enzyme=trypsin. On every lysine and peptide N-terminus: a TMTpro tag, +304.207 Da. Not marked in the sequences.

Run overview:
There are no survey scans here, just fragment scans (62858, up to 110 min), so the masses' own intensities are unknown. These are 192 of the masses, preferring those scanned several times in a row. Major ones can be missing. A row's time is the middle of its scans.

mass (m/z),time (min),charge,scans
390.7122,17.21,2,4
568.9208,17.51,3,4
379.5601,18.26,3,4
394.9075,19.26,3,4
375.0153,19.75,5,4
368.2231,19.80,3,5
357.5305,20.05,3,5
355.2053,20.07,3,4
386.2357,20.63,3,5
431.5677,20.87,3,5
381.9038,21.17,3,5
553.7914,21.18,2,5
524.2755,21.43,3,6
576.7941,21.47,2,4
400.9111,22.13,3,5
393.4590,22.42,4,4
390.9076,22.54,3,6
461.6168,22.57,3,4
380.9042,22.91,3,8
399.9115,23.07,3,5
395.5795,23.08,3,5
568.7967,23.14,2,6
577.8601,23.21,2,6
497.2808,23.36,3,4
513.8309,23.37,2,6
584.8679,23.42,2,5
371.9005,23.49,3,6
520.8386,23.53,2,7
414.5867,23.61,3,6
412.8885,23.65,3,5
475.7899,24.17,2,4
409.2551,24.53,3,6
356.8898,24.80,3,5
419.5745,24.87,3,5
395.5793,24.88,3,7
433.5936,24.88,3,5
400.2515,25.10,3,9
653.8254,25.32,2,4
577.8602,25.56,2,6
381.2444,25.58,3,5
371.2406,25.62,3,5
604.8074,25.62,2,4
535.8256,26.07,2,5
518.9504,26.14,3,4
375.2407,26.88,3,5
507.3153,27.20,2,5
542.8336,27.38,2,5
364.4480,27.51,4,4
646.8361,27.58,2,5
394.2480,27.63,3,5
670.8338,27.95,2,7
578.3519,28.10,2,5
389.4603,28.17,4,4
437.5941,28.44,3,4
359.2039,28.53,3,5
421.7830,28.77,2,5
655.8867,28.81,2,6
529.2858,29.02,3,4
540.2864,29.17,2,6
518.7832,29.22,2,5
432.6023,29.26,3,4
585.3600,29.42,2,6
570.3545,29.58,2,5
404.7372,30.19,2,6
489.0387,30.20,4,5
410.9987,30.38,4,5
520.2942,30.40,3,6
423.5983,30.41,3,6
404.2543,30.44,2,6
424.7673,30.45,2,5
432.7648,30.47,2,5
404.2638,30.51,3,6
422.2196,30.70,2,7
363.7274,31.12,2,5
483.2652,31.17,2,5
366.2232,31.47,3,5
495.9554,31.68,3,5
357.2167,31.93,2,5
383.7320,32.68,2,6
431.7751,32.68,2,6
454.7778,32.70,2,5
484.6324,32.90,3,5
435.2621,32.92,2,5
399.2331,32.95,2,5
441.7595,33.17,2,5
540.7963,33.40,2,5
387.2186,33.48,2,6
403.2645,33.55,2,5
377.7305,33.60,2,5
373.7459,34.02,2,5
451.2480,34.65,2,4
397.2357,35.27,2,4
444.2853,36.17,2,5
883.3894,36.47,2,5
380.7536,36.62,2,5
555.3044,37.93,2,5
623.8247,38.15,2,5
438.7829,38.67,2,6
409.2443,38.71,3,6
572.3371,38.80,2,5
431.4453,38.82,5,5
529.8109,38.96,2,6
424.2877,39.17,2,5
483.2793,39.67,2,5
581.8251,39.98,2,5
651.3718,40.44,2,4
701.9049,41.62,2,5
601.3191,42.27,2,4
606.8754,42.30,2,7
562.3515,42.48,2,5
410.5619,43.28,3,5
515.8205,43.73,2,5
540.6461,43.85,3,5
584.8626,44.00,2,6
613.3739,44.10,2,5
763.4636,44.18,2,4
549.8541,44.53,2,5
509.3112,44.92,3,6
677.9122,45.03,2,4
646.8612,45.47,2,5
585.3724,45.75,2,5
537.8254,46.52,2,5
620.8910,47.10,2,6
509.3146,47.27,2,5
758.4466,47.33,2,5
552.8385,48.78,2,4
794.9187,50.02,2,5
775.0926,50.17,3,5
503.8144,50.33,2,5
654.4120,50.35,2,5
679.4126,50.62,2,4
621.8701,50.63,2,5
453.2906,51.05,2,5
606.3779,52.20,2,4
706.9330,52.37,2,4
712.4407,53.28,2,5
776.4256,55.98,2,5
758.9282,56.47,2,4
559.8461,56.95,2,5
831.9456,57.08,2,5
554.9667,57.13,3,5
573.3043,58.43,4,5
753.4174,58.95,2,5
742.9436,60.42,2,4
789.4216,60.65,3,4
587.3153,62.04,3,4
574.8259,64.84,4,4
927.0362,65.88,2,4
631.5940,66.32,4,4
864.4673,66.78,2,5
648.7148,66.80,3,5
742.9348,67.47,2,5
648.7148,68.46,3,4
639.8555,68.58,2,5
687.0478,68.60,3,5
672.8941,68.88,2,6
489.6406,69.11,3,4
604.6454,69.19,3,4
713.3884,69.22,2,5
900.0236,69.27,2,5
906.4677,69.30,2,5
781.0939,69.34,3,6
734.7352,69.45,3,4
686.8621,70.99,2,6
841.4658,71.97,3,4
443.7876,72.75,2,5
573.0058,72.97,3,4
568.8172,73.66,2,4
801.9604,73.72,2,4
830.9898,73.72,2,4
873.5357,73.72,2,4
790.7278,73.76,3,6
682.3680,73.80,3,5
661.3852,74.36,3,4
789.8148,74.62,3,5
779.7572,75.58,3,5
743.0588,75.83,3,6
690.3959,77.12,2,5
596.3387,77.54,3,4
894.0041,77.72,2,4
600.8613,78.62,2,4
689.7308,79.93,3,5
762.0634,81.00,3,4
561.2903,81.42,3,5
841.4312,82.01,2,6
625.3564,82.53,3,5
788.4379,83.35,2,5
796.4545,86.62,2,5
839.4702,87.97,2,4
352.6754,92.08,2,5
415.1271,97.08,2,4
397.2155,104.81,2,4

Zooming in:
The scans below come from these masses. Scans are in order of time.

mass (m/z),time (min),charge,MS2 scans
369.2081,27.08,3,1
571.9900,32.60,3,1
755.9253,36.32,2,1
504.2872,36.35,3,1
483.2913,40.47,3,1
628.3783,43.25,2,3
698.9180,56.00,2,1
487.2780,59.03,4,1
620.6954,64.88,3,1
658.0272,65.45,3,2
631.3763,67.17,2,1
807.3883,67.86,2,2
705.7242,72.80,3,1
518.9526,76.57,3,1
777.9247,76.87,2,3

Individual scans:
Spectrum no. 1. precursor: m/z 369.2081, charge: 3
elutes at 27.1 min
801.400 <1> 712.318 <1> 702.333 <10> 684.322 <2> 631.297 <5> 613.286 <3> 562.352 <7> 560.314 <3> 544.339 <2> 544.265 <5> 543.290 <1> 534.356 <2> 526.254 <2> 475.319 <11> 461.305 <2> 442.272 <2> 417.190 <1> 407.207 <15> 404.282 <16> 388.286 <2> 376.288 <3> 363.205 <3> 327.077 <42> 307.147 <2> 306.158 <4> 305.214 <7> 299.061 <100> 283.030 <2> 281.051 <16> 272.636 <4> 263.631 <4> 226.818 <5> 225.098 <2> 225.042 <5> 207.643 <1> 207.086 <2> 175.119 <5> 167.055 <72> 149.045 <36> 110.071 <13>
Sequence: VASHTMR
Chance of being right: 99%
What each peak is: y1 at 175.119 | y2 at 306.158 | y3 at 407.207 | y4 at 544.265 | y4^2 at 272.636 | y5 at 631.297 | y6 at 702.333 | b1 at 404.282 | b2 at 475.319 | b3 at 562.352 | y4-H2O at 526.254 | y4-H2O^2 at 263.631 | y5-H2O at 613.286 | y5-H2O^2 at 307.147 | y6-H2O at 684.322 | b3-H2O at 544.339 | a1 at 376.288 | a3 at 534.356 | prec-H2O^3 at 363.205 | immonium H at 110.071 | whole tag at 305.214

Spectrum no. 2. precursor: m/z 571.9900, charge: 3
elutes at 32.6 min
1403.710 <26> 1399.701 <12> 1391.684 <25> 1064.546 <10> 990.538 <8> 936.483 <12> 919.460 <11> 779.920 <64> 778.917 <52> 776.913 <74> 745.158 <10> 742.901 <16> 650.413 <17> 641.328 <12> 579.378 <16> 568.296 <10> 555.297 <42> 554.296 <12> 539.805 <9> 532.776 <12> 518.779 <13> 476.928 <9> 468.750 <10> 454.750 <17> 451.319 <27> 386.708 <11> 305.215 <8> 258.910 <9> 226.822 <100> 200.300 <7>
Sequence: RMNTEQAQK
Chance of being right: 85%
What each peak is: y1 at 451.319 | y2 at 579.378 | y3 at 650.413 | b5 at 936.483 | b5^2 at 468.750 | b6 at 1064.546 | b6^2 at 532.776 | b7^2 at 568.296 | b5-NH3 at 919.460 | whole tag at 305.215

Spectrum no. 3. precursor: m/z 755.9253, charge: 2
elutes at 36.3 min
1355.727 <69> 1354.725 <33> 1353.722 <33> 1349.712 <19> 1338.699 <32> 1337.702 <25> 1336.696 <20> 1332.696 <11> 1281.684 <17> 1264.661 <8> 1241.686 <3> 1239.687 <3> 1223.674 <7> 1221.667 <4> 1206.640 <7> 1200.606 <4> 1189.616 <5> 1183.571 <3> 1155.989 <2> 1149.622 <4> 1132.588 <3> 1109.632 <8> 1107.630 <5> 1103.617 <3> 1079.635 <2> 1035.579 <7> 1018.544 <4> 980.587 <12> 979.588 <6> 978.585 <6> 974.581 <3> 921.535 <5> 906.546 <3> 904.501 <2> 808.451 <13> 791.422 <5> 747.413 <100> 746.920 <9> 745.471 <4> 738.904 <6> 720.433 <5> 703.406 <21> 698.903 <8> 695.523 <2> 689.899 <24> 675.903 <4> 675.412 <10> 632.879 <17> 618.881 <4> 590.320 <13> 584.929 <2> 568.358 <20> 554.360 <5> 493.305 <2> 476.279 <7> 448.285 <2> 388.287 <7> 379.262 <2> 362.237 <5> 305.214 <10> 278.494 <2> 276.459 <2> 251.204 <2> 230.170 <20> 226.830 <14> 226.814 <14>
Sequence: GNNLKENN
Chance of being right: 99%
What each peak is: y4 at 808.451 | y5 at 921.535 | y6 at 1035.579 | y7 at 1149.622 | b1 at 362.237 | b2 at 476.279 | b3 at 590.320 | b4 at 703.406 | b5^2 at 568.358 | b6^2 at 632.879 | b7^2 at 689.899 | y4-NH3 at 791.422 | y5-NH3 at 904.501 | y6-NH3 at 1018.544 | y7-NH3 at 1132.588 | a2 at 448.285 | a4 at 675.412 | prec-H2O^2 at 746.920 | prec-NH3^2 at 747.413 | whole tag at 305.214

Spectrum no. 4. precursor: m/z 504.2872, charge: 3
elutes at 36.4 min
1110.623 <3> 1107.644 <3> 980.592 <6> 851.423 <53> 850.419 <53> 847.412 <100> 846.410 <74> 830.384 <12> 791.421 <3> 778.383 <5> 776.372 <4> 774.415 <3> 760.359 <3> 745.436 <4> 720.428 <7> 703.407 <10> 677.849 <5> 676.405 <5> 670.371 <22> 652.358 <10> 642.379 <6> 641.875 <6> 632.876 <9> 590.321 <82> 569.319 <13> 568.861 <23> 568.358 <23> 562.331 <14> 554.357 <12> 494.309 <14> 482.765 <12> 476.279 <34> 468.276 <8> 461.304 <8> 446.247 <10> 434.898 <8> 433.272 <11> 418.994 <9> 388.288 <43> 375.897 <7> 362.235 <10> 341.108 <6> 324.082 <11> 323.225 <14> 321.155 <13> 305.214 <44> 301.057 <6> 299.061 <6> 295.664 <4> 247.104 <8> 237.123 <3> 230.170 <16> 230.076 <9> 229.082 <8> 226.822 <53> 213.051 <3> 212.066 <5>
Same neutral mass as scan 3, in a different charge state and at about the same time. The peaks in common include scan 3's b1, b2, b3, b4, b5^2 and b6^2.
Sequence: GNNLKENN
Chance of being right: 99%
What each peak is: y2 at 247.104 | b1 at 362.235 | b2 at 476.279 | b3 at 590.321 | b4 at 703.407 | b5^2 at 568.358 | b6^2 at 632.876 | y2-NH3 at 230.076 | y4-NH3 at 791.421 | a3 at 562.331 | whole tag at 305.214 | b5^2 iso1 at 568.861

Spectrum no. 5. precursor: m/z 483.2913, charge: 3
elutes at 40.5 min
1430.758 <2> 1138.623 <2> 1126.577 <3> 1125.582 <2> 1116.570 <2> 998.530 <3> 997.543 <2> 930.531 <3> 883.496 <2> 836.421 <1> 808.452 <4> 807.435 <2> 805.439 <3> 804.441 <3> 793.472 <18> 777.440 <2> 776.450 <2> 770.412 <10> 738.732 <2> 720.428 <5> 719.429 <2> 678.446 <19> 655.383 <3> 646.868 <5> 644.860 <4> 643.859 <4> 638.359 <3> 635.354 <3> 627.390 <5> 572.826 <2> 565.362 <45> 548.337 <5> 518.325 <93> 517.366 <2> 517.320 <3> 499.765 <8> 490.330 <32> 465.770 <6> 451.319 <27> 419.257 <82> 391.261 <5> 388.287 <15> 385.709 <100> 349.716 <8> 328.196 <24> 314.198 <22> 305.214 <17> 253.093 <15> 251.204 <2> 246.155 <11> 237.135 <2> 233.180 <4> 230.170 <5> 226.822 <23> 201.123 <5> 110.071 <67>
Sequence: NVHDLNK
Chance of being right: 90%
What each peak is: y1 at 451.319 | y2 at 565.362 | y3 at 678.446 | y4 at 793.472 | y5 at 930.531 | y5^2 at 465.770 | b1 at 419.257 | b2 at 518.325 | b3 at 655.383 | b3^2 at 328.196 | b4 at 770.412 | b4^2 at 385.709 | b5 at 883.496 | b6 at 997.543 | y2-NH3 at 548.337 | y4-NH3 at 776.450 | b3-NH3 at 638.359 | a1 at 391.261 | a2 at 490.330 | a3 at 627.390 | VH internal at 237.135 | HD internal at 253.093 | immonium H at 110.071 | whole tag at 305.214

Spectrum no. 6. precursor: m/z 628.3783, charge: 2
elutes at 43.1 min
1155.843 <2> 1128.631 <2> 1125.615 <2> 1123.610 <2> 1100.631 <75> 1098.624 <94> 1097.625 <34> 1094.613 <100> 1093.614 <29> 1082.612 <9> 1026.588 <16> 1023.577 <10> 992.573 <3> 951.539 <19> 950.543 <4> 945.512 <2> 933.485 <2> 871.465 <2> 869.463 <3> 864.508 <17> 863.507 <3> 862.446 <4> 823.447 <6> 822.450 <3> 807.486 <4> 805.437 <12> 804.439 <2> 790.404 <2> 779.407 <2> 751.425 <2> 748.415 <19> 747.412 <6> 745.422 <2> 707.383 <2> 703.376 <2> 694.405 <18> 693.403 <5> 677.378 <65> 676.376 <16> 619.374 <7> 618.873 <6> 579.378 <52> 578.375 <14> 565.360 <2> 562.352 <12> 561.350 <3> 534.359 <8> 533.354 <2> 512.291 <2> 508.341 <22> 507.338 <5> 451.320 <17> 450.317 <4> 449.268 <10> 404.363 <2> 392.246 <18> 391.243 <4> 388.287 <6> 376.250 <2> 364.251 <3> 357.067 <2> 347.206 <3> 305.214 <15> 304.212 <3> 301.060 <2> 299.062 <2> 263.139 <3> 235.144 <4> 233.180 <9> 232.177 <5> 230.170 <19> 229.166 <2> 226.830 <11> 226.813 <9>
Sequence: SGLDAGK
Chance of being right: 99%
What each peak is: y1 at 451.320 | y2 at 508.341 | y3 at 579.378 | y4 at 694.405 | y5 at 807.486 | y6 at 864.508 | b1 at 392.246 | b2 at 449.268 | b3 at 562.352 | b4 at 677.378 | b5 at 748.415 | b6 at 805.437 | a1 at 364.251 | a3 at 534.359 | prec-H2O^2 at 619.374 | whole tag at 305.214

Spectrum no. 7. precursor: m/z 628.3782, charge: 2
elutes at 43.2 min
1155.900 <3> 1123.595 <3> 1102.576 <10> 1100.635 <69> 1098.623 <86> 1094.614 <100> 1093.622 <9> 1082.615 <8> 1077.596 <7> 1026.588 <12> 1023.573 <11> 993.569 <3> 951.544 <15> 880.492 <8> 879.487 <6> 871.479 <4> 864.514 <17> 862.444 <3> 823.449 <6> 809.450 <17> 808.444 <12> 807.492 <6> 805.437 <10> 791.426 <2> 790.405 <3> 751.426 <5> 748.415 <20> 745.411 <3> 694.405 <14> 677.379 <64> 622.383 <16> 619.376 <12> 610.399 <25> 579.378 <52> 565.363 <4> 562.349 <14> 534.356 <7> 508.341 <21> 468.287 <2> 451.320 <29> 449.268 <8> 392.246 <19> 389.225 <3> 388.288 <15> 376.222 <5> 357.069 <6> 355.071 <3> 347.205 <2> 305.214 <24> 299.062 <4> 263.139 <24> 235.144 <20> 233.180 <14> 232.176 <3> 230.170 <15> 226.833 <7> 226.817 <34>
The same precursor as scan 6 and at about the same time. Shared peaks include scan 6's b5, b6, y1, y2, y3, y4, y5 and y6.
Sequence: SGLDAGK
Chance of being right: 99%
What each peak is: y1 at 451.320 | y2 at 508.341 | y3 at 579.378 | y4 at 694.405 | y5 at 807.492 | y6 at 864.514 | b1 at 392.246 | b2 at 449.268 | b3 at 562.349 | b4 at 677.379 | b5 at 748.415 | b6 at 805.437 | a3 at 534.356 | prec-H2O^2 at 619.376 | whole tag at 305.214

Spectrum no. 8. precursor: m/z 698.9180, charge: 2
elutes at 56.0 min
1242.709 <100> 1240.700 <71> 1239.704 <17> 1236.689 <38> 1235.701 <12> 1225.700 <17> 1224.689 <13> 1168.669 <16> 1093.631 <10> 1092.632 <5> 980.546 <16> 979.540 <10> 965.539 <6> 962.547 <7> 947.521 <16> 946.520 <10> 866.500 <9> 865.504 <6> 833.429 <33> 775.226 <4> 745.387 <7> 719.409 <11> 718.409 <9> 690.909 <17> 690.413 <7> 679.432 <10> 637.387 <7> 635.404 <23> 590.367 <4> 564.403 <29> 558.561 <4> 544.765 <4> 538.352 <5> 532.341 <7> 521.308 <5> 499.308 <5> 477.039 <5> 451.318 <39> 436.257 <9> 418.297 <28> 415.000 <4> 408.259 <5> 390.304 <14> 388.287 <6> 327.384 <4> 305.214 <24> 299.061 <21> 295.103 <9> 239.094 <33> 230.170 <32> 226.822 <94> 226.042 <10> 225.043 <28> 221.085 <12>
Sequence: LNGEDLK
Chance of being right: 95%
What each peak is: y1 at 451.318 | y2 at 564.403 | y3 at 679.432 | y5 at 865.504 | y6 at 979.540 | b1 at 418.297 | b2 at 532.341 | b4 at 718.409 | b5 at 833.429 | b6 at 946.520 | a1 at 390.304 | prec-NH3^2 at 690.413 | whole tag at 305.214

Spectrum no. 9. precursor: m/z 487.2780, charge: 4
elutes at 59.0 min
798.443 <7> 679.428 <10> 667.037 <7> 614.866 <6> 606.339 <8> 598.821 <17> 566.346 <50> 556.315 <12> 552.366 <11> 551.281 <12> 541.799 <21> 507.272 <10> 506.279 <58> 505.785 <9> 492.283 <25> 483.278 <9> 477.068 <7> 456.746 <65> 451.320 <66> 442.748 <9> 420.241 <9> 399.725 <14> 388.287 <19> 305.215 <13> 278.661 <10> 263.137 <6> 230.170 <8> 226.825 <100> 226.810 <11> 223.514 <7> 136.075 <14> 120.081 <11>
Sequence: NHLENVANALDK
Chance of being right: 99%
What each peak is: y1 at 451.320 | y2 at 566.346 | y3 at 679.428 | b2 at 556.315 | b2^2 at 278.661 | b4 at 798.443 | b4^2 at 399.725 | b5^2 at 456.746 | b6^2 at 506.279 | b7^2 at 541.799 | b8^2 at 598.821 | whole tag at 305.215

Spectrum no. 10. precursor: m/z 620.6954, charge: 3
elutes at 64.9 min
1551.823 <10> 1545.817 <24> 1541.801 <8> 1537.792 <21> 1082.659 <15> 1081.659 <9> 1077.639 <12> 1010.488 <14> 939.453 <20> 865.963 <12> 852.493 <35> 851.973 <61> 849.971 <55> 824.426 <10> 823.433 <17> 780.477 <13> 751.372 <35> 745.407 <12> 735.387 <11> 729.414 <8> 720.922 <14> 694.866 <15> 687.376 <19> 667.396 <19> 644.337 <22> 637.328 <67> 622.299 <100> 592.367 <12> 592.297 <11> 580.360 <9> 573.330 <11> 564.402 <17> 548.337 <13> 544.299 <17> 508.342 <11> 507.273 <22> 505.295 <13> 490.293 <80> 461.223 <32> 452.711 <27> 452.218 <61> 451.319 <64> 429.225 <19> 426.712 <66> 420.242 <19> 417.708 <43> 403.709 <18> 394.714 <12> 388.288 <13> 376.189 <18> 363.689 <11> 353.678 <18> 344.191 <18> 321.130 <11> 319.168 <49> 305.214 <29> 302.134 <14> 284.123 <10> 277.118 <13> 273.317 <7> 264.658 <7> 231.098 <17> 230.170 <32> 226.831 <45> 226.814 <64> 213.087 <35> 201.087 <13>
Sequence: DSDIRYEILK
Chance of being right: 90%
What each peak is: y1 at 451.319 | y2 at 564.402 | y9^2 at 720.922 | b1 at 420.242 | b2 at 507.273 | b3 at 622.299 | b4 at 735.387 | b7^2 at 592.297 | whole tag at 305.214

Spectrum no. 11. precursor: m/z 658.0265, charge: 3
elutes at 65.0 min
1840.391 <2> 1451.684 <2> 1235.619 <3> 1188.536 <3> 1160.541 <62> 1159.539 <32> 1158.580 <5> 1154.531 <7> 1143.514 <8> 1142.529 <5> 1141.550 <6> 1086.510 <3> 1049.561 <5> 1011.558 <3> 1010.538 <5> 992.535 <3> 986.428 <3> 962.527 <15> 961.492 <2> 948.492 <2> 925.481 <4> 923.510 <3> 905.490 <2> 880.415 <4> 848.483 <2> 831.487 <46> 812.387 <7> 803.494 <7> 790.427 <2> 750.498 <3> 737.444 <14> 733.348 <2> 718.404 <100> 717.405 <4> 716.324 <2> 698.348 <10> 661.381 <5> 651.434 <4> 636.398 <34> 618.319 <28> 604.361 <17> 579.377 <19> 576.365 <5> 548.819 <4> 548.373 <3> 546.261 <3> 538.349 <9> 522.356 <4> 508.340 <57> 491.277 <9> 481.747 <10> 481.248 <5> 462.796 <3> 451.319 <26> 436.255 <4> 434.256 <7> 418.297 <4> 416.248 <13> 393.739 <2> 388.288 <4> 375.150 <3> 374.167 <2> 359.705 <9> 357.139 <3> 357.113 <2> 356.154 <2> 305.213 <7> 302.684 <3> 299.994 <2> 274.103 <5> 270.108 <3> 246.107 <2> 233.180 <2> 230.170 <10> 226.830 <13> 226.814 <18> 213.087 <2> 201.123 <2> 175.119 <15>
Sequence: EGLNIMSGETGAGK
Chance of being right: 99%
What each peak is: y1 at 451.319 | y2 at 508.340 | y3 at 579.377 | y4 at 636.398 | y5 at 737.444 | y7 at 923.510 | y8 at 1010.538 | b1 at 434.256 | b2 at 491.277 | b3 at 604.361 | b4 at 718.404 | b5 at 831.487 | b6 at 962.527 | b7 at 1049.561 | b9 at 1235.619 | y6-H2O at 848.483 | y7-H2O at 905.490 | y8-H2O at 992.535 | a3 at 576.365 | a5 at 803.494 | SGE internal at 274.103 | SGET internal at 375.150 | whole tag at 305.213
Probably co-isolated: IENENGM(+15.99)IVLSK (3+), giving y2 at 538.349 | y3 at 651.434 | b3 at 661.381 | y4 at 750.498 | b4 at 790.427 | b6 at 961.492

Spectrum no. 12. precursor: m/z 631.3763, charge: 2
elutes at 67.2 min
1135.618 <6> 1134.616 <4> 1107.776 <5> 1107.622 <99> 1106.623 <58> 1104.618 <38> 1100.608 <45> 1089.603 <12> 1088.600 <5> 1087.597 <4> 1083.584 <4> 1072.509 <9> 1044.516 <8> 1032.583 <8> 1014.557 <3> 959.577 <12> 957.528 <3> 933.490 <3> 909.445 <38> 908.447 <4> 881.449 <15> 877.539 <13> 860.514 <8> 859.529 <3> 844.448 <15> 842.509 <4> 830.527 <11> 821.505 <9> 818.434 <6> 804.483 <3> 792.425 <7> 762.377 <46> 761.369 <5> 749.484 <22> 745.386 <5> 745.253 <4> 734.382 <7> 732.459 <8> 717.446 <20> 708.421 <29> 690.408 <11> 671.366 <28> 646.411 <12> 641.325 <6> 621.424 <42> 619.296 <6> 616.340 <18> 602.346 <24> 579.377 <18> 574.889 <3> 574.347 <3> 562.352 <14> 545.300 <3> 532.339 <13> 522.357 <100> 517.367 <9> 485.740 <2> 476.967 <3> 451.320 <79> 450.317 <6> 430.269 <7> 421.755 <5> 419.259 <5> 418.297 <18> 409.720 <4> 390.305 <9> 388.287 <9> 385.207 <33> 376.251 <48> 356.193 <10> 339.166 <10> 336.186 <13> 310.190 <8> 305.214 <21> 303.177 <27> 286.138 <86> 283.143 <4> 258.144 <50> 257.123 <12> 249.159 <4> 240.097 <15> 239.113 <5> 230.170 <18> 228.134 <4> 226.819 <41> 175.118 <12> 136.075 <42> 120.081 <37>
Sequence: IVEALEQR
Chance of being right: 90%
What each peak is: y1 at 175.118 | y2 at 303.177 | y4 at 545.300 | y5 at 616.340 | y6 at 745.386 | y7 at 844.448 | b1 at 418.297 | b2 at 517.367 | b3 at 646.411 | b4 at 717.446 | b5 at 830.527 | b6 at 959.577 | a1 at 390.305 | whole tag at 305.214

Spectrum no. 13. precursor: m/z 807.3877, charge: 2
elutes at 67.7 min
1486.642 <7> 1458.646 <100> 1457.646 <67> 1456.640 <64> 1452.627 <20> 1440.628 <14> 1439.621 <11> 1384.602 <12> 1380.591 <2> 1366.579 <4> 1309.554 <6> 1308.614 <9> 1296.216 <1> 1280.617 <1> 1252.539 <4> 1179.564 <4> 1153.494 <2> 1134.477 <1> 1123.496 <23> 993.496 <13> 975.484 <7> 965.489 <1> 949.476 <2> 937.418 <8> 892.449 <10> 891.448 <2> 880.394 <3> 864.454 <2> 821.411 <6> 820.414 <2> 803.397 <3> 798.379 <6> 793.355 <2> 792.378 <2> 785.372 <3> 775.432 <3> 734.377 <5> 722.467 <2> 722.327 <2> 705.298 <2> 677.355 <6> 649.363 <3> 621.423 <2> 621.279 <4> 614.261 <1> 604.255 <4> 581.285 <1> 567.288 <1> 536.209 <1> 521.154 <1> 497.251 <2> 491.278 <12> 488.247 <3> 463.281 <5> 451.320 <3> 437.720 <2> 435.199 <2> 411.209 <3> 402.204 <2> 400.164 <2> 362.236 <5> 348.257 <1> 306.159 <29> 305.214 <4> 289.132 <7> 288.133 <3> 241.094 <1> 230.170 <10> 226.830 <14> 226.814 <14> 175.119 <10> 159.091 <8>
Sequence: GEWGSATWEMR
Chance of being right: 99%
What each peak is: y1 at 175.119 | y2 at 306.159 | y3 at 435.199 | y4 at 621.279 | y5 at 722.327 | y6 at 793.355 | y7 at 880.394 | y8 at 937.418 | y9 at 1123.496 | y10 at 1252.539 | b1 at 362.236 | b2 at 491.278 | b3 at 677.355 | b4 at 734.377 | b5 at 821.411 | b6 at 892.449 | b7 at 993.496 | b8 at 1179.564 | b9 at 1308.614 | y2-NH3 at 289.132 | y4-NH3 at 604.255 | y5-NH3 at 705.298 | b5-H2O at 803.397 | b7-H2O at 975.484 | a2 at 463.281 | a3 at 649.363 | a6 at 864.454 | a9 at 1280.617 | prec-H2O^2 at 798.379 | immonium W at 159.091 | whole tag at 305.214

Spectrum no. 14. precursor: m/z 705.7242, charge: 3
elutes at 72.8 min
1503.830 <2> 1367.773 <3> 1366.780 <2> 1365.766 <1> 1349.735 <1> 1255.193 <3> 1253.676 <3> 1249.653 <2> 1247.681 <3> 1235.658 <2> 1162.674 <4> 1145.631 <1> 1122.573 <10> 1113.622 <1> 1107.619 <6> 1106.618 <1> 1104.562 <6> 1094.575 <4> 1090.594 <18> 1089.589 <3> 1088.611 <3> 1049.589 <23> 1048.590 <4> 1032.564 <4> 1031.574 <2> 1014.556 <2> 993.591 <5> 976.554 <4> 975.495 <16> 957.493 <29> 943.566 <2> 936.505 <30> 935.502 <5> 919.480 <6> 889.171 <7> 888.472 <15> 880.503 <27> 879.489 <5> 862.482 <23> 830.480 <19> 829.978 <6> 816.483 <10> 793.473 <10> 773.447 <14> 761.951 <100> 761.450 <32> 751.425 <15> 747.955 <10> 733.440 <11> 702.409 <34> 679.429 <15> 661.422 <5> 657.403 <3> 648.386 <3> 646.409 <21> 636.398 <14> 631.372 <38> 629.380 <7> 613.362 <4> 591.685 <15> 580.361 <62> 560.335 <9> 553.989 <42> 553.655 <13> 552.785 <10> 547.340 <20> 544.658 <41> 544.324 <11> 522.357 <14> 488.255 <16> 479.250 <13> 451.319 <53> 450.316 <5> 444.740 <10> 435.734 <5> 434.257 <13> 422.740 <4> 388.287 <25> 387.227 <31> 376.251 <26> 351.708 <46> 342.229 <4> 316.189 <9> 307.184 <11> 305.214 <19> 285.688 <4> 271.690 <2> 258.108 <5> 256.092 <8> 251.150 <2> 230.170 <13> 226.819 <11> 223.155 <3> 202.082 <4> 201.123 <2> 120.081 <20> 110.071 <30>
Sequence: APSAAADSFISNVEK
Chance of being right: 99%
What each peak is: y1 at 451.319 | y2 at 580.361 | y3 at 679.429 | y4 at 793.473 | y5 at 880.503 | y6 at 993.591 | b1 at 376.251 | b3 at 560.335 | b4 at 631.372 | b5 at 702.409 | b6 at 773.447 | b7 at 888.472 | b9 at 1122.573 | b10 at 1235.658 | y3-H2O at 661.422 | y6-NH3 at 976.554 | b4-H2O at 613.362 | b8-H2O at 957.493 | b9-H2O at 1104.562 | a9 at 1094.575 | AAD internal at 258.108 | immonium F at 120.081 | whole tag at 305.214
Probably co-isolated: EIVSELDKHIIGQDNAK (4+), giving y2 at 522.357 | b2 at 547.340 | y3 at 636.398 | b3 at 646.409 | b4 at 733.440 | y4 at 751.425 | b5 at 862.482 | y5 at 879.489 | y6 at 936.505 | y7 at 1049.589 | b7 at 1090.594 | y8 at 1162.674

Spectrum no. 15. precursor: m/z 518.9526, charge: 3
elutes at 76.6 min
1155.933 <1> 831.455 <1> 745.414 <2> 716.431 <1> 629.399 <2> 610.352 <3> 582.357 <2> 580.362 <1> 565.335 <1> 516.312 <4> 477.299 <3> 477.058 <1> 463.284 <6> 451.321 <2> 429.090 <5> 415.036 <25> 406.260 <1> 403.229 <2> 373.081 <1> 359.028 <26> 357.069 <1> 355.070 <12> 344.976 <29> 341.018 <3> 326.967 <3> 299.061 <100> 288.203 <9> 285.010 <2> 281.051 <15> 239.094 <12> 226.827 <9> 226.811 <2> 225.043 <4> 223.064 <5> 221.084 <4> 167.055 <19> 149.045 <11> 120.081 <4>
Sequence: TGFNDSLLDIR
Chance of being right: 90%
What each peak is: y2 at 288.203 | y3 at 403.229 | y4 at 516.312 | y5 at 629.399 | y6 at 716.431 | y7 at 831.455 | b1 at 406.260 | b2 at 463.284 | b3 at 610.352 | a3 at 582.357 | immonium F at 120.081

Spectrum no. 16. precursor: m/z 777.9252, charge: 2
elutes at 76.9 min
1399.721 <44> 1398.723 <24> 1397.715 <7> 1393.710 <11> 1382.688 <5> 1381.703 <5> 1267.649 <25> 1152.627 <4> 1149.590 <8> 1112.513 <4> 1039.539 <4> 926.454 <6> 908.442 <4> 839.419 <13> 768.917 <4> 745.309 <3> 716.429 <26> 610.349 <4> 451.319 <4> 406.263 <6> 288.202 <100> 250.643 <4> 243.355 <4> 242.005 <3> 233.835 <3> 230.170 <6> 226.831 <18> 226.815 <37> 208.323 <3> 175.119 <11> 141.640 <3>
The same neutral mass as scan 15, at another charge and at about the same time. Recurring here: that scan's b1, b3, y2 and y6.
Sequence: TGFNDSLLDIR
Chance of being right: 99%
What each peak is: y1 at 175.119 | y2 at 288.202 | y6 at 716.429 | y10 at 1149.590 | b1 at 406.263 | b3 at 610.349 | b5 at 839.419 | b6 at 926.454 | b7 at 1039.539 | b8 at 1152.627 | b9 at 1267.649 | b6-H2O at 908.442 | prec-H2O^2 at 768.917

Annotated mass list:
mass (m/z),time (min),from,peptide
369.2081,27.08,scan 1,VASHTMR
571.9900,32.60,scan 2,RMNTEQAQK
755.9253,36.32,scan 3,GNNLKENN
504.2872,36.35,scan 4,GNNLKENN
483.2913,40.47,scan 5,NVHDLNK
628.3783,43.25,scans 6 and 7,SGLDAGK
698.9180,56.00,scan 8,LNGEDLK
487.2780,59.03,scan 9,NHLENVANALDK
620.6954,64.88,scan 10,DSDIRYEILK
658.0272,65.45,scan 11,EGLNIMSGETGAGK
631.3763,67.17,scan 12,IVEALEQR
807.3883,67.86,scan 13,GEWGSATWEMR
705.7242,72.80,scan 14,APSAAADSFISNVEK
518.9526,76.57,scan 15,TGFNDSLLDIR
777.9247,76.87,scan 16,TGFNDSLLDIR